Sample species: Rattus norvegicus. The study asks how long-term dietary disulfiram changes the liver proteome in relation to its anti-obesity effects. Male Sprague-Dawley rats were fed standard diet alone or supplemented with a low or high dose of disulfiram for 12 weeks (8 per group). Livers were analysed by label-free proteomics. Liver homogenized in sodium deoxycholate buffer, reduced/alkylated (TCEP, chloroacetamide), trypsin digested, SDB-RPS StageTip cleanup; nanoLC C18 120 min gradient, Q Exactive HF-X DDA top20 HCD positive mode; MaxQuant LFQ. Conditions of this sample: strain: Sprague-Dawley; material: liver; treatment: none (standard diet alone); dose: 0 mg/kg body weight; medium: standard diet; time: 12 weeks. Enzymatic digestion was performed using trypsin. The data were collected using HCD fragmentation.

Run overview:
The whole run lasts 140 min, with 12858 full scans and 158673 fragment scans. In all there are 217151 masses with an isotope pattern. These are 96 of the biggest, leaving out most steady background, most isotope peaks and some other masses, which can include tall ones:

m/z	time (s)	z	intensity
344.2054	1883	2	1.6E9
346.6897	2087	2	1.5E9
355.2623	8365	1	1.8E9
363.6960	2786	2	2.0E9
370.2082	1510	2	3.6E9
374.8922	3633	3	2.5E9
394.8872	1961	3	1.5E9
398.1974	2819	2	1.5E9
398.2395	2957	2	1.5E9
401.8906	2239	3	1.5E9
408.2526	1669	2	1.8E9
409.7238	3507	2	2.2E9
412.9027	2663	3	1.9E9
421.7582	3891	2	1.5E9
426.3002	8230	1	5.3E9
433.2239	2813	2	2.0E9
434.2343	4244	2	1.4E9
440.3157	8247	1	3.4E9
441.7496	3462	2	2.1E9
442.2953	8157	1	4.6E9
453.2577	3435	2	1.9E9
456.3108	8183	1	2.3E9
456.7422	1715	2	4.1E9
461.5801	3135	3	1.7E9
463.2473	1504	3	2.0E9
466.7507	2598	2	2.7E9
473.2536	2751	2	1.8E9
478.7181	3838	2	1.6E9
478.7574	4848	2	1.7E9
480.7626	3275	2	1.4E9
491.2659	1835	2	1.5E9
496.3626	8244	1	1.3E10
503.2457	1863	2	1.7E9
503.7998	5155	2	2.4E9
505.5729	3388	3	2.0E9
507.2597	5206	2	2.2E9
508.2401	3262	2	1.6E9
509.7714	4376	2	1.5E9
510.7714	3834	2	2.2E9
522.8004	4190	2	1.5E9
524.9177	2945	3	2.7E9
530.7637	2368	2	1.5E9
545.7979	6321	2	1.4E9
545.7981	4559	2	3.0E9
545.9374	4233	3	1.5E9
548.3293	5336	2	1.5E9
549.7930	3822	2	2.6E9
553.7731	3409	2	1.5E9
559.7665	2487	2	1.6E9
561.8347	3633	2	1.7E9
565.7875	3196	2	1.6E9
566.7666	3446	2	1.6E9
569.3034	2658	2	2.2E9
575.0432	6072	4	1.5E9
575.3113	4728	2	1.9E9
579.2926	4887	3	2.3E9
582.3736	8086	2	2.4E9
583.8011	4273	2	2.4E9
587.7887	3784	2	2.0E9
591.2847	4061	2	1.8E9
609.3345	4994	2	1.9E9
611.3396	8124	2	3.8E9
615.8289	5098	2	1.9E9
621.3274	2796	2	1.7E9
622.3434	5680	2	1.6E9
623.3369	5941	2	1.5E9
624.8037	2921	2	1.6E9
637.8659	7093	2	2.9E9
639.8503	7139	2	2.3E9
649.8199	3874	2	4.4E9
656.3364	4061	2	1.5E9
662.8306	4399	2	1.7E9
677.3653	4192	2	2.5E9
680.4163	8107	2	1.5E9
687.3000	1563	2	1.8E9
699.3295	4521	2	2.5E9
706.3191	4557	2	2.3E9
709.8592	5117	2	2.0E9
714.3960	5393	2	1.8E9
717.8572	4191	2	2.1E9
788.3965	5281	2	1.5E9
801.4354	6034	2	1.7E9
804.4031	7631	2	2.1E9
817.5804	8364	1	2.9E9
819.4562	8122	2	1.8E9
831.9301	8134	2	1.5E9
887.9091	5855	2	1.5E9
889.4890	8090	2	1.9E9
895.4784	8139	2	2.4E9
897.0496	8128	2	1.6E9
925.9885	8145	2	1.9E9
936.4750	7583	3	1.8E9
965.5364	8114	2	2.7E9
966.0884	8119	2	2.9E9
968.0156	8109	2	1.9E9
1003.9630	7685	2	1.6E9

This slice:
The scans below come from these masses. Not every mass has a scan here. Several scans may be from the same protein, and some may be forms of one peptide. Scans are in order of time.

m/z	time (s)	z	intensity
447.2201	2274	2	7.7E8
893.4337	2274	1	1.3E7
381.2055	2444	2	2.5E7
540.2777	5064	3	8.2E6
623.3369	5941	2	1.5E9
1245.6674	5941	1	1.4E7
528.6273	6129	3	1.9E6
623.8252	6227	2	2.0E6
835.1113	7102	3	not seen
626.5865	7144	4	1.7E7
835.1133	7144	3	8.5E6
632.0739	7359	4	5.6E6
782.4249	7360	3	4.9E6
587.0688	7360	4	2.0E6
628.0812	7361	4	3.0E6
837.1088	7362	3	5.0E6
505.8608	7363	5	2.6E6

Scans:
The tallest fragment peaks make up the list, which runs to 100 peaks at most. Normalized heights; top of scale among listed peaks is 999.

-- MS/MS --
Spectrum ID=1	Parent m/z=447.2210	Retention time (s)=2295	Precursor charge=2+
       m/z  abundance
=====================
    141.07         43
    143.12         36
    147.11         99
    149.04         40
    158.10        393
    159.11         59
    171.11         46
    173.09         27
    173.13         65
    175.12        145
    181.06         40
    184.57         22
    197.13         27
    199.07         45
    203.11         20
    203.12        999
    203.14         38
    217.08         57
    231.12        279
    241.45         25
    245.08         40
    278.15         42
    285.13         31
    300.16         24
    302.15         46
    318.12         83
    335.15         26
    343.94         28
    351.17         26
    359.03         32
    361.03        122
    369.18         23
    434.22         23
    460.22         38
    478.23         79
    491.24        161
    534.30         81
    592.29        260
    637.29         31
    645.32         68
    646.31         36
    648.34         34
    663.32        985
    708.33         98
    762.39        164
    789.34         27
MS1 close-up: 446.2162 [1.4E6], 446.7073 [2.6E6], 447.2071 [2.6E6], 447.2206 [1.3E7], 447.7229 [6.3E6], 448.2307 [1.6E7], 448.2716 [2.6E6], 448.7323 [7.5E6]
Call: MVATGVC[+57.0215]R, very strong
Source protein: Alcohol dehydrogenase 1 (Adh1, P06757)
Peak assignments: 143.12 is internal-VA-CO, 171.11 is internal-VA, 173.09 is internal-AT, 175.12 is y(1), 203.12 is a(2), 231.12 is b(2), 302.15 is b(3), 318.12 is y(2)-NH3, 335.15 is y(2), 434.22 is y(3), 460.22 is b(5), 491.24 is y(4), 592.29 is y(5), 645.32 is y(6)-H2O, 663.32 is y(6), 762.39 is y(7)

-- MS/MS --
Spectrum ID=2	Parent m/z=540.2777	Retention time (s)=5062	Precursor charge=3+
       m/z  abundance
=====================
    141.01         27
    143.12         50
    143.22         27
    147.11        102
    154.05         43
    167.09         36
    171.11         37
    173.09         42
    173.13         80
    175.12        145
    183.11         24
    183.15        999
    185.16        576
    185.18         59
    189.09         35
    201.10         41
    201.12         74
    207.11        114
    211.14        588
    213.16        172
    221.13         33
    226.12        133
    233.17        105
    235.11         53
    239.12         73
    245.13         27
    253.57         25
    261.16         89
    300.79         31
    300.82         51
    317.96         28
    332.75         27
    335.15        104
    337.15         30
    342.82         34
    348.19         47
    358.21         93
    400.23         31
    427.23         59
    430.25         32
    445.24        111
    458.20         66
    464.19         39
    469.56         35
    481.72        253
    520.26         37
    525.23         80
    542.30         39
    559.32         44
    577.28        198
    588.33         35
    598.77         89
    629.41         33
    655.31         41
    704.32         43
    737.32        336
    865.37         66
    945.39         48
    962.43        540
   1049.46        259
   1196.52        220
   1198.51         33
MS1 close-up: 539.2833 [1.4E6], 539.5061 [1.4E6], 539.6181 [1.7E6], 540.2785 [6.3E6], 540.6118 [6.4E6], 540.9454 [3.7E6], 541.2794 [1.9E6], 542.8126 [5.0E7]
Call: VIPLFSPQC[+57.0215]GK[+57.0215]C[+57.0215]R, strong
Source protein: Alcohol dehydrogenase 1 (Adh1, P06757)
Peak assignments: 175.12 is y(1), 183.15 is internal-IP-CO, 185.16 is a(2), 207.11 is internal-FS-CO, 211.14 is internal-IP, 213.16 is b(2), 226.12 is internal-PQ, 233.17 is internal-LF-CO, 235.11 is internal-FS, 261.16 is internal-LF, 335.15 is y(2), 348.19 is internal-LFS, 358.21 is internal-PLF, 445.24 is internal-PLFS, 469.56 is y(11) 3+, 481.72 is y(7) 2+, 520.26 is y(3), 525.23 is y(8) 2+, 577.28 is y(4), 598.77 is y(9) 2+, 655.31 is y(10) 2+, 737.32 is y(5), 865.37 is y(6), 945.39 is y(7)-NH3, 962.43 is y(7), 1049.46 is y(8), 1196.52 is y(9)

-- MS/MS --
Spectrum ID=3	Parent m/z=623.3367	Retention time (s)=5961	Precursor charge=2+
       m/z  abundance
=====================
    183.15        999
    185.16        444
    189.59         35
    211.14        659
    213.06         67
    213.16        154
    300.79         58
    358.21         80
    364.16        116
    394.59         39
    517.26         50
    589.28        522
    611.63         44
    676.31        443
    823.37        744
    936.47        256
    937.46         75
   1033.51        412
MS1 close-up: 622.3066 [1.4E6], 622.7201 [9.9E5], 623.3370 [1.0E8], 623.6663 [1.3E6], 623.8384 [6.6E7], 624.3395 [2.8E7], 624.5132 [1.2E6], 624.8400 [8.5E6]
Against scan 2, the neutral mass is about 373.15 Da lighter. Shared peaks include that scan's b(2). Moved by the same mass: that scan's y(5) to 364.16 (y(3) here), y(7) to 589.28 (y(5) here), y(8) to 676.31 (y(6) here), y(9) to 823.37 (y(7) here).
Call: VIPLFSPQC[+57.0215]GK, very strong
Source protein: Alcohol dehydrogenase 1 (Adh1, P06757)
Peak assignments: 183.15 is internal-IP-CO, 185.16 is a(2), 211.14 is internal-IP, 213.16 is b(2), 358.21 is internal-PLF, 364.16 is y(3), 517.26 is y(9) 2+, 589.28 is y(5), 676.31 is y(6), 823.37 is y(7), 936.47 is y(8), 1033.51 is y(9)

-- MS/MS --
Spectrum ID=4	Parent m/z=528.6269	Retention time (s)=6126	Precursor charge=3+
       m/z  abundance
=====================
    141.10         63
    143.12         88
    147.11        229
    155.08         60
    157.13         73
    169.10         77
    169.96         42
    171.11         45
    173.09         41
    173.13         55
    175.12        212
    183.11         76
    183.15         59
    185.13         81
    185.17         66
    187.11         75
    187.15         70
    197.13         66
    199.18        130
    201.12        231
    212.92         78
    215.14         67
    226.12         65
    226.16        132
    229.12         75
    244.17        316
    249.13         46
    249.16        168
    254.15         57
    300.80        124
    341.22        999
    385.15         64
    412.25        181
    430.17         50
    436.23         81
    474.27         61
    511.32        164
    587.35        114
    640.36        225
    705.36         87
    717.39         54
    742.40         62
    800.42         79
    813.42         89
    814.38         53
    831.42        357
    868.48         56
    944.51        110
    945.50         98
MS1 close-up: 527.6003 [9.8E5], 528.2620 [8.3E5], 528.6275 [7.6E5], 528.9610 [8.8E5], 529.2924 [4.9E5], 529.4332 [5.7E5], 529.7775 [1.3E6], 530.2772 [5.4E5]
Call: KPFTIEDIEVAPPK, very strong
Source protein: Alcohol dehydrogenase 1 (Adh1, P06757)
Peak assignments: 141.10 is internal-AP-CO, 147.11 is y(1), 169.10 is internal-AP, 171.11 is y(3) 2+, 187.15 is internal-TI-CO, 197.13 is internal-TI-H2O, 201.12 is internal-DI-CO, 215.14 is internal-TI, 226.16 is b(2), 229.12 is internal-DI, 244.17 is y(2), 341.22 is y(3), 412.25 is y(4), 474.27 is b(4), 511.32 is y(5), 587.35 is b(5), 640.36 is y(6), 813.42 is b(7)-H2O, 831.42 is b(7), 868.48 is y(8), 944.51 is b(8)

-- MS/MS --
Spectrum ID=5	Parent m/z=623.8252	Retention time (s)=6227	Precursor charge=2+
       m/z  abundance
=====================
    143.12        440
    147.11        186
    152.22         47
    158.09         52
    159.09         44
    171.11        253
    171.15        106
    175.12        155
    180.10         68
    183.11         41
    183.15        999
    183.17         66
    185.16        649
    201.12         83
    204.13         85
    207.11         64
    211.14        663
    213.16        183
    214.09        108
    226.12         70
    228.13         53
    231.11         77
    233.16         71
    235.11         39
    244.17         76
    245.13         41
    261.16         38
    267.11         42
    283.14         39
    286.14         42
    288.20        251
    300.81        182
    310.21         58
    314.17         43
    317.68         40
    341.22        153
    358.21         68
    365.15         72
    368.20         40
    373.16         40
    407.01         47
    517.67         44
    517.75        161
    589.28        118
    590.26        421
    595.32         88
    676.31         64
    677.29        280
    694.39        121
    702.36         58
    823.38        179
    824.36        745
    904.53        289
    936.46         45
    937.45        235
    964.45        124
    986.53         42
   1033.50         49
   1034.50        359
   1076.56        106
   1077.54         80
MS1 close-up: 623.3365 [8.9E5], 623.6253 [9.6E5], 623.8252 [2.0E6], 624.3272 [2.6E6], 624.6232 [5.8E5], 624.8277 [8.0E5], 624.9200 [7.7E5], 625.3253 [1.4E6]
Against scan 3, the neutral mass is about 0.98 Da heavier. Recurring here: that scan's b(2). Moved by the same mass: scan 3's y(5) to 590.26, y(6) to 677.29, y(7) to 824.36, y(8) to 937.45, y(9) to 1034.50.
Call: VIPLFSPQ[+0.9840]C[+57.0215]GK, strong
Source protein: Alcohol dehydrogenase 1 (Adh1, P06757)
Peak assignments: 147.11 is y(1), 185.16 is a(2), 204.13 is y(2), 213.16 is b(2), 310.21 is b(3), 358.21 is internal-PLF, 517.75 is y(9) 2+, 590.26 is y(5), 677.29 is y(6), 824.36 is y(7), 937.45 is y(8), 1034.50 is y(9)

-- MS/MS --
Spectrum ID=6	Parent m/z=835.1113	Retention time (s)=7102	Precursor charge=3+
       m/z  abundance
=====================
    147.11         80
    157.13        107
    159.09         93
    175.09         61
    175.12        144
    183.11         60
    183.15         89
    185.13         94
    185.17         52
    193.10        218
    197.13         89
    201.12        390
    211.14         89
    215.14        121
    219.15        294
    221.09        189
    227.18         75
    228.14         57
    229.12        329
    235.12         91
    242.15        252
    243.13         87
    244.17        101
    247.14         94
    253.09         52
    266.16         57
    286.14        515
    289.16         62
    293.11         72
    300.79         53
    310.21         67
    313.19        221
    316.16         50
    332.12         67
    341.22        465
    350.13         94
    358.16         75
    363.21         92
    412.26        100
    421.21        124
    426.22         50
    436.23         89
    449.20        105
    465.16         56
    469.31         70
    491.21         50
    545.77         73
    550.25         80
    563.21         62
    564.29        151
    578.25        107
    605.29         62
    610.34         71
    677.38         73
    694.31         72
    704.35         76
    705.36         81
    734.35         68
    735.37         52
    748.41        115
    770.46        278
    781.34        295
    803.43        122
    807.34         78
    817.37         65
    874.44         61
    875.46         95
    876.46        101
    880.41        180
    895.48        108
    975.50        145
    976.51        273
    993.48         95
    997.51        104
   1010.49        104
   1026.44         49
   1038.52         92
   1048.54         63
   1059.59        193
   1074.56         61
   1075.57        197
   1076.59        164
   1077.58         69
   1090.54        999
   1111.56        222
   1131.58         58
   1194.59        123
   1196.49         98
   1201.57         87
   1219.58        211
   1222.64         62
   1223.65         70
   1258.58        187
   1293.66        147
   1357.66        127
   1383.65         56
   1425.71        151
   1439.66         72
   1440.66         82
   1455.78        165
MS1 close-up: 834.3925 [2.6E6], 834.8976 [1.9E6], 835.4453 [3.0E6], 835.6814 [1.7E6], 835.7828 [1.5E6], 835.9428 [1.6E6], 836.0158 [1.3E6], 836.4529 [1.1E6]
Call: AAVLW[+15.9949]EPHKPFTIEDIEVAPPK, very weak / AAVLWEP[+15.9949]HKPFTIEDIEVAPPK, very weak
Localization is not certain.
Source protein: Alcohol dehydrogenase 1 (Adh1, P06757), if the peptide is right
Peak assignments under the best match: 147.11 is y(1), 159.09 is immonium W, 242.15 is b(3), 244.17 is y(2), 341.22 is y(3), 412.26 is y(4), 997.51 is y(9), 1131.58 is y(19) 2+, 1455.78 is y(13)

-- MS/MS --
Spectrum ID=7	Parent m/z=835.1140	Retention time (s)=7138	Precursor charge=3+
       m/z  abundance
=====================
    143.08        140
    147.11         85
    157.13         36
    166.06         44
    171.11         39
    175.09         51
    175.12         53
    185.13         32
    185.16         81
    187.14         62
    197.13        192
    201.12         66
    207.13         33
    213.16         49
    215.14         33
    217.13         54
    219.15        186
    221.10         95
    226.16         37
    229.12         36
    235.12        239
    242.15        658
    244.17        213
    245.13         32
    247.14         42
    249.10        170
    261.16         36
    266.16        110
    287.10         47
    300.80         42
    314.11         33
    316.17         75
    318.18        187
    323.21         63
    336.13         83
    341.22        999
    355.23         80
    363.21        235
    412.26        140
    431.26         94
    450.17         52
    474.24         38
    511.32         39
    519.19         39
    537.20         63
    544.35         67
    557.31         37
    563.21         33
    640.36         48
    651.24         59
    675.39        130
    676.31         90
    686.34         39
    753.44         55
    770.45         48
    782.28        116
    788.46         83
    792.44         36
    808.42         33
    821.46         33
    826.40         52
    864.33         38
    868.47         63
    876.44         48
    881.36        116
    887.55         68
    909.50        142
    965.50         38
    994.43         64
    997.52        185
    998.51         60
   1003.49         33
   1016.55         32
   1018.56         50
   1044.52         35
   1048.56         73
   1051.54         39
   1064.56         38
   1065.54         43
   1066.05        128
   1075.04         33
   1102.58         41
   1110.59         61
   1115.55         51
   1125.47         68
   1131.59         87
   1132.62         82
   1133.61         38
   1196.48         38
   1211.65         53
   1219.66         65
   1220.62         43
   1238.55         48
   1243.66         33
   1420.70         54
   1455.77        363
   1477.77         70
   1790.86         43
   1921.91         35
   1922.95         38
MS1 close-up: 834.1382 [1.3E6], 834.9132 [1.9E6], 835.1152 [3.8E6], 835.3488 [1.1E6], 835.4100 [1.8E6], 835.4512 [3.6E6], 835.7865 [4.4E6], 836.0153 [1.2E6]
Relative to scan 4, this peptide measures about 919.46 Da heavier. The peaks in common include scan 4's y(1), y(2), y(3), y(3) 2+, y(4), y(5), y(6) and y(8).
Call: AAVLW[+15.9949]EPHKPFTIEDIEVAPPK, strong
Source protein: Alcohol dehydrogenase 1 (Adh1, P06757)
Peak assignments: 143.08 is b(2), 147.11 is y(1), 171.11 is y(3) 2+, 185.16 is internal-VL-CO, 187.14 is internal-TI-CO, 197.13 is internal-TI-H2O, 201.12 is internal-DI-CO, 207.13 is internal-PH-CO, 213.16 is internal-VL, 215.14 is internal-TI, 217.13 is internal-PF-CO, 226.16 is y(2)-H2O, 229.12 is internal-DI, 235.12 is internal-PH, 242.15 is b(3), 244.17 is y(2), 245.13 is internal-PF, 266.16 is internal-HK, 316.17 is internal-LW[+15.9949], 323.21 is y(3)-H2O, 341.22 is y(3), 355.23 is b(4), 363.21 is internal-PHK, 412.26 is y(4), 511.32 is y(5), 557.31 is b(5), 640.36 is y(6), 686.34 is b(6), 753.44 is y(7), 792.44 is y(14) 2+, 868.47 is y(8), 909.50 is y(16) 2+, 965.50 is y(17)-NH3 2+, 997.52 is y(9), 1048.56 is b(9), 1066.05 is y(18)-H2O 2+, 1075.04 is y(18) 2+, 1110.59 is y(10), 1131.59 is y(19) 2+, 1211.65 is y(11), 1455.77 is y(13)

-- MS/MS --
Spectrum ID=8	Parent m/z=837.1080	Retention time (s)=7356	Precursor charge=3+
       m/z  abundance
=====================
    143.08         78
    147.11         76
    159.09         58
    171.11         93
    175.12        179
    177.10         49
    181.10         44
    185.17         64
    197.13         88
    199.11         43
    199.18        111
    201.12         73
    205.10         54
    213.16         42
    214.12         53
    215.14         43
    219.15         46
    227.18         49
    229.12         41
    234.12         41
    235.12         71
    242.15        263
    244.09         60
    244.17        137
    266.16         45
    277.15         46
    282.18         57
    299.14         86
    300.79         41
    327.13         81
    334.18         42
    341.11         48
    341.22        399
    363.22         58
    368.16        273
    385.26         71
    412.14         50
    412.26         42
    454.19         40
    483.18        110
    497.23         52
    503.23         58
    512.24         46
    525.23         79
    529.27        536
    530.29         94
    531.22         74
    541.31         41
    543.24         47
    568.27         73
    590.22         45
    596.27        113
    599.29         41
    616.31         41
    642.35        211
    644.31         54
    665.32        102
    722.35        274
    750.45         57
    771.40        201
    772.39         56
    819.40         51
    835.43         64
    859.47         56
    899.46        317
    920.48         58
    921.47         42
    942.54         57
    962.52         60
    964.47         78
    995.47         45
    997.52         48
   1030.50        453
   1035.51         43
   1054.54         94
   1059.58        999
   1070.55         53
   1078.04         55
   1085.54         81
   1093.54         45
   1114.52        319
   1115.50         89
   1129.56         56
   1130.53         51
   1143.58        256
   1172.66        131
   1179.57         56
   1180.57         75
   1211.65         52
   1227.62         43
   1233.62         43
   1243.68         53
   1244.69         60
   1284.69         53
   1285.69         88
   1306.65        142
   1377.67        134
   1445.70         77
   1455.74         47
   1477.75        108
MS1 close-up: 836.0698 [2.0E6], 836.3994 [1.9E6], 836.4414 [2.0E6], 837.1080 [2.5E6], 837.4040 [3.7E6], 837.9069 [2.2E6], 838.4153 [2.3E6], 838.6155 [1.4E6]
Call: AAVLWEPHKPFTIEDIEVAPPK with a sodium ion in place of a proton (+21.982 Da); the site is not settled, weak
Source protein: Alcohol dehydrogenase 1 (Adh1, P06757), if the peptide is right
Peak assignments: 143.08 is b(2), 147.11 is y(1), 159.09 is immonium W, 171.11 is y(3) 2+, 242.15 is b(3), 244.17 is y(2), 341.22 is y(3), 412.26 is y(4), 541.31 is b(5), 997.52 is y(9), 1054.54 is b(9), 1078.04 is y(18) 2+, 1211.65 is y(11)

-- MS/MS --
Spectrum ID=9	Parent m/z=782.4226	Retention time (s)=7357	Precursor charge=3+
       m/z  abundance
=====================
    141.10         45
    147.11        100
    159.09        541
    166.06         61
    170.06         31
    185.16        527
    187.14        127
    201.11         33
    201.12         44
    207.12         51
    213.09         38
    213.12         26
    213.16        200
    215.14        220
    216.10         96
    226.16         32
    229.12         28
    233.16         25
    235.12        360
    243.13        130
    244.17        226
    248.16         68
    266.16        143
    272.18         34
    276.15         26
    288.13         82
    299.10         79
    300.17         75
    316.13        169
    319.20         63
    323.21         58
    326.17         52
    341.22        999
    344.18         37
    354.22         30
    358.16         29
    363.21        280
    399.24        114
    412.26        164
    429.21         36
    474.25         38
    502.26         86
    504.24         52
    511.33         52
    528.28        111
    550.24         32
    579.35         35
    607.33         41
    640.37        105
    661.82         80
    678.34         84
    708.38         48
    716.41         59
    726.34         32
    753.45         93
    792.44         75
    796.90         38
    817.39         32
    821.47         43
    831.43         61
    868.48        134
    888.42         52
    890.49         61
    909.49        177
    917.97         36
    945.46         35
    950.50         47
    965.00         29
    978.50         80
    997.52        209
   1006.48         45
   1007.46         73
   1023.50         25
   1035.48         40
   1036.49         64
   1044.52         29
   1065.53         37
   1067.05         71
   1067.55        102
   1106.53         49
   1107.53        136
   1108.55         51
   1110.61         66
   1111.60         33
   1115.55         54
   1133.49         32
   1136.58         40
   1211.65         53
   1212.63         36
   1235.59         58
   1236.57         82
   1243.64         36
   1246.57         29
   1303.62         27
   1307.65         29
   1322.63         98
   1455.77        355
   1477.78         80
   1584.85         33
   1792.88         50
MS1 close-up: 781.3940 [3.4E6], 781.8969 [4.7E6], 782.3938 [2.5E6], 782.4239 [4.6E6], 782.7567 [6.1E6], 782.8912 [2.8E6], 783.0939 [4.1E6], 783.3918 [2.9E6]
Relative to scan 4, the neutral mass is about 761.39 Da heavier. Recurring here: that scan's y(1), y(2), y(3), y(4), y(5), y(6) and y(8).
Call: VLWEPHKPFTIEDIEVAPPK, very strong
Source protein: Alcohol dehydrogenase 1 (Adh1, P06757)
Peak assignments: 147.11 is y(1), 159.09 is immonium W, 185.16 is a(2), 187.14 is internal-TI-CO, 201.12 is internal-DI-CO, 207.12 is internal-PH-CO, 213.16 is b(2), 215.14 is internal-TI, 226.16 is y(2)-H2O, 229.12 is internal-DI, 235.12 is internal-PH, 243.13 is internal-IE, 244.17 is y(2), 266.16 is internal-HK, 272.18 is internal-LW-CO, 288.13 is internal-WE-CO, 300.17 is internal-LW, 316.13 is internal-WE, 323.21 is y(3)-H2O, 326.17 is internal-TIE-H2O, 341.22 is y(3), 344.18 is internal-TIE, 358.16 is internal-IED, 363.21 is internal-PHK, 399.24 is b(3), 412.26 is y(4), 429.21 is internal-LWE, 511.33 is y(5), 528.28 is b(4), 550.24 is internal-WEPH, 607.33 is internal-PHKPF, 640.37 is y(6), 708.38 is internal-PHKPFT, 753.45 is y(7), 792.44 is y(14) 2+, 796.90 is b(13) 2+, 868.48 is y(8), 890.49 is b(7), 909.49 is y(16) 2+, 917.97 is b(15) 2+, 965.00 is y(17)-H2O 2+, 997.52 is y(9), 1067.05 is y(18) 2+, 1067.55 is y(18) 2+ iso1, 1110.61 is y(10), 1211.65 is y(11), 1455.77 is y(13), 1477.78 is b(12)

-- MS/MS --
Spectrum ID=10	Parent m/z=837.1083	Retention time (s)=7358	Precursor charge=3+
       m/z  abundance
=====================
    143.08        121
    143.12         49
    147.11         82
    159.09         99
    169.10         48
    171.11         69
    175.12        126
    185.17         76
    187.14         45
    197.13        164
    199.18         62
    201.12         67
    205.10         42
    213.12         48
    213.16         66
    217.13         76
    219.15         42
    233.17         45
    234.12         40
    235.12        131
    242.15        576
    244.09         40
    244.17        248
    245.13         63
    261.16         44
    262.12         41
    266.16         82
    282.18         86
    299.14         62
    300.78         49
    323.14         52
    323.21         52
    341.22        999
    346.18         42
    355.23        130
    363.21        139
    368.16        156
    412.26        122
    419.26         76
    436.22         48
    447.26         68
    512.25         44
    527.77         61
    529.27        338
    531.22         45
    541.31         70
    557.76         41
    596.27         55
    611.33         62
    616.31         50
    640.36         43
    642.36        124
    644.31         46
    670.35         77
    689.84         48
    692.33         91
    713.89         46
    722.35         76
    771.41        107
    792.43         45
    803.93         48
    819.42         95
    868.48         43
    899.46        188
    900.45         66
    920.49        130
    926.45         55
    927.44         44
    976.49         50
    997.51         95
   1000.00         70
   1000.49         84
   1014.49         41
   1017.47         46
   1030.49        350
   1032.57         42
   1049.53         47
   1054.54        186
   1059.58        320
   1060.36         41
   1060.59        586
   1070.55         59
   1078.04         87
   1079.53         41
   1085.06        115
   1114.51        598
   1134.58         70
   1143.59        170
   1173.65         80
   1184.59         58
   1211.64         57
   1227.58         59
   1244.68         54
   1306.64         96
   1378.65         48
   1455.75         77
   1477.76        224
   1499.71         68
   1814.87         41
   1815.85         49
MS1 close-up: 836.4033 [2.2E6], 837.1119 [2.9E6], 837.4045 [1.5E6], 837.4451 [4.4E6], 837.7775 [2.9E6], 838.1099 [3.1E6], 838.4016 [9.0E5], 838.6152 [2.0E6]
Compared with scan 7, this peptide measures about 5.98 Da heavier. Shared peaks include scan 7's y(3) 2+, y(4), y(6), y(8), y(9), y(11), y(13) and y(14) 2+. Moved by the same mass, divided by the ion's charge: scan 7's b(6) to 692.33, b(9) to 1054.54, y(18) 2+ to 1078.04, y(19) 2+ to 1134.58.
Call: AAVLWEPHKPFTIEDIEVAPPK, carrying a sodium ion in place of a proton (+21.982 Da) at an undetermined site, strong
Source protein: Alcohol dehydrogenase 1 (Adh1, P06757)
Peak assignments: 143.08 is b(2), 147.11 is y(1), 159.09 is immonium W, 171.11 is y(3) 2+, 242.15 is b(3), 244.17 is y(2), 323.21 is y(3)-H2O, 341.22 is y(3), 346.18 is internal-PFT, 355.23 is b(4), 363.21 is internal-PHK, 412.26 is y(4), 527.77 is b(9) 2+, 541.31 is b(5), 640.36 is y(6), 692.33 is b(6), 792.43 is y(14) 2+, 868.48 is y(8), 926.45 is b(8), 976.49 is y(17)-NH3 2+, 997.51 is y(9), 1000.00 is b(17) 2+, 1049.53 is b(18) 2+, 1054.54 is b(9), 1078.04 is y(18) 2+, 1085.06 is b(19) 2+, 1134.58 is y(19) 2+, 1211.64 is y(11), 1455.75 is y(13)

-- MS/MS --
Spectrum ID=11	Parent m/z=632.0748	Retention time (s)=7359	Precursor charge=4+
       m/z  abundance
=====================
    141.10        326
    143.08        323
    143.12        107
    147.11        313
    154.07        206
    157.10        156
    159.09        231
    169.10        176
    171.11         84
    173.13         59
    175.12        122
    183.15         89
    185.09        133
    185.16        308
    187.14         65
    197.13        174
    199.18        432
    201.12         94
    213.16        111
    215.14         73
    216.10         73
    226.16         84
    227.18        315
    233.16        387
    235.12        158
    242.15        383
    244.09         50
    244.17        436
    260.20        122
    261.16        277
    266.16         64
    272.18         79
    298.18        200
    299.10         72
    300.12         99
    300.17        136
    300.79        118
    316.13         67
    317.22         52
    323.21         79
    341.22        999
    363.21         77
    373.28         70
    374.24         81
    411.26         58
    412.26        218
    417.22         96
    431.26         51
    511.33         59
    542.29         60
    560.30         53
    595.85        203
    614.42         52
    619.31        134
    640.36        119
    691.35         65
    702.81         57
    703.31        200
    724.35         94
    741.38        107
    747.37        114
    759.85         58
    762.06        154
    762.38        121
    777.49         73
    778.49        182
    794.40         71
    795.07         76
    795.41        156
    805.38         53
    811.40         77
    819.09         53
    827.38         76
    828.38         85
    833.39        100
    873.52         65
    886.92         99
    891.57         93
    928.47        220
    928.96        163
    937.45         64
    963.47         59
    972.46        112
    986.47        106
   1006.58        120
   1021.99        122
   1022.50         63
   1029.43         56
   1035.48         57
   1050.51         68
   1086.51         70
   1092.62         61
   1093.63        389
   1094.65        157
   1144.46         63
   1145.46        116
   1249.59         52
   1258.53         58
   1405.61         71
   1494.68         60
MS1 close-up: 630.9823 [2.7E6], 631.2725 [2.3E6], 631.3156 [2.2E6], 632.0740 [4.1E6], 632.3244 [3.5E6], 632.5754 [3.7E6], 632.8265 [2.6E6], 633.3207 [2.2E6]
Against scan 10, this peptide measures about 15.97 Da heavier. The peaks in common include that scan's b(2), b(3), y(1), y(2), y(3), y(3) 2+, y(4) and y(6).
Call: AAVLWEPHKPFTIEDIEVAPPK, carrying a calcium ion in place of two protons (+37.947 Da) at an undetermined site, strong
Source protein: Alcohol dehydrogenase 1 (Adh1, P06757)
Peak assignments: 143.08 is b(2), 147.11 is y(1), 159.09 is immonium W, 171.11 is y(3) 2+, 226.16 is y(2)-H2O, 242.15 is b(3), 244.17 is y(2), 323.21 is y(3)-H2O, 341.22 is y(3), 363.21 is internal-PHK, 412.26 is y(4), 511.33 is y(5), 619.31 is y(16) 3+, 640.36 is y(6), 724.35 is y(18) 3+, 747.37 is y(13) 2+, 762.06 is y(19) 3+, 795.07 is y(20) 3+, 795.41 is y(20) 3+ iso1, 811.40 is y(14) 2+, 886.92 is b(15) 2+, 928.47 is y(16) 2+, 1035.48 is y(9), 1249.59 is y(11)

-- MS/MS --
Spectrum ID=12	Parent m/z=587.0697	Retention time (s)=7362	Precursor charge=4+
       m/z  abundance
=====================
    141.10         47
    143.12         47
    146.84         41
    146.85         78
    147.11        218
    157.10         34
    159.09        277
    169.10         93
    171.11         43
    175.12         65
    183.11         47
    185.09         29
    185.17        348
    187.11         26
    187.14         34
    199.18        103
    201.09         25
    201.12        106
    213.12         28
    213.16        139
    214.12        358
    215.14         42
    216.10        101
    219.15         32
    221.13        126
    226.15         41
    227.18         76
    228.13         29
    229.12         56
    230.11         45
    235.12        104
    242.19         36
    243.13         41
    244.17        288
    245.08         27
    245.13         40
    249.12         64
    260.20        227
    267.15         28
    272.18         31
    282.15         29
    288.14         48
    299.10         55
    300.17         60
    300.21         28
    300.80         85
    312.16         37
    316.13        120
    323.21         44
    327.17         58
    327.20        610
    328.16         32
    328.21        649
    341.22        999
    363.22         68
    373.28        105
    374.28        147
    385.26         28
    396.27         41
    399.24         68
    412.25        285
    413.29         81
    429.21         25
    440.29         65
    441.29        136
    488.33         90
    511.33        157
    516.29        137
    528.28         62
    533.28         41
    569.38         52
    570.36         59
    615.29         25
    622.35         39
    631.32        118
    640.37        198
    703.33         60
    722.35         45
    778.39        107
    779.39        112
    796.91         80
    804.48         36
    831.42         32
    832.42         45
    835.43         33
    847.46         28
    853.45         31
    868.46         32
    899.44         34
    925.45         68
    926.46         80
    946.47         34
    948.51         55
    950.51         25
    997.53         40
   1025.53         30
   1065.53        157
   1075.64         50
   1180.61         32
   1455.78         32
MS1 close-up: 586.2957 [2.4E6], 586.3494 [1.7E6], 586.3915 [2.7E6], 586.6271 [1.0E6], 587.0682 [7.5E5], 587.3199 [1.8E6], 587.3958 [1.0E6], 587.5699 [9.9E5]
The same neutral mass as scan 9, at another charge and at about the same time. Recurring here: that scan's y(1), y(2), y(3), y(4), y(5), y(6), y(9) and y(13).
Call: VLWEPHKPFTIEDIEVAPPK, very strong
Source protein: Alcohol dehydrogenase 1 (Adh1, P06757)
Peak assignments: 147.11 is y(1), 159.09 is immonium W, 171.11 is y(3) 2+, 185.17 is a(2), 213.16 is b(2), 226.15 is y(2)-H2O, 244.17 is y(2), 323.21 is y(3)-H2O, 341.22 is y(3), 363.22 is internal-PHK, 399.24 is b(3), 412.25 is y(4), 429.21 is internal-LWE, 511.33 is y(5), 528.28 is b(4), 622.35 is y(6)-H2O, 640.37 is y(6), 703.33 is internal-PFTIED, 796.91 is b(13) 2+, 853.45 is b(14) 2+, 997.53 is y(9), 1455.78 is y(13)

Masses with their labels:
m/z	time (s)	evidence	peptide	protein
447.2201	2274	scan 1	MVATGVC[+57.0215]R	Adh1
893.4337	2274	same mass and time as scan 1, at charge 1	MVATGVC[+57.0215]R	Adh1
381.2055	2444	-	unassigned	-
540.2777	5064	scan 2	VIPLFSPQC[+57.0215]GK[+57.0215]C[+57.0215]R	Adh1
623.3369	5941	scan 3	VIPLFSPQC[+57.0215]GK	Adh1
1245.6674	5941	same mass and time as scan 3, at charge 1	VIPLFSPQC[+57.0215]GK	Adh1
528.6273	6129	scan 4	KPFTIEDIEVAPPK	Adh1
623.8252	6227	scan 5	VIPLFSPQ[+0.9840]C[+57.0215]GK	Adh1
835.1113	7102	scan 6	AAVLW[+15.9949]EPHKPFTIEDIEVAPPK (only a guess)	Adh1, if the peptide is right
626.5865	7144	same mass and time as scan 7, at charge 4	AAVLW[+15.9949]EPHKPFTIEDIEVAPPK	Adh1
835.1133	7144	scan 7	AAVLW[+15.9949]EPHKPFTIEDIEVAPPK	Adh1
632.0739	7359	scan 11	AAVLWEPHKPFTIEDIEVAPPK, carrying a calcium ion in place of two protons (+37.947 Da) at an undetermined site	Adh1
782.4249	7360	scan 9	VLWEPHKPFTIEDIEVAPPK	Adh1
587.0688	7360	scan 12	VLWEPHKPFTIEDIEVAPPK	Adh1
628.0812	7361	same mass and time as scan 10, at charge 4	AAVLWEPHKPFTIEDIEVAPPK and a sodium ion in place of a proton (+21.982 Da), position not fixed by the fragments	Adh1
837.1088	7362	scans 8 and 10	AAVLWEPHKPFTIEDIEVAPPK with a sodium ion in place of a proton (+21.982 Da); the site is not settled	Adh1
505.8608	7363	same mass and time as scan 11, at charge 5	AAVLWEPHKPFTIEDIEVAPPK + a calcium ion in place of two protons (+37.947 Da) (site open)	Adh1

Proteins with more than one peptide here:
- Scans 1, 2, 3, 4, 5, 7, 9, 10, 11 and 12: 6 peptides of Alcohol dehydrogenase 1 (Adh1, P06757). These scans cover residues 12-33, 41-48 and 90-102 of its 376 residues. Scans 6 and 8 may belong here too.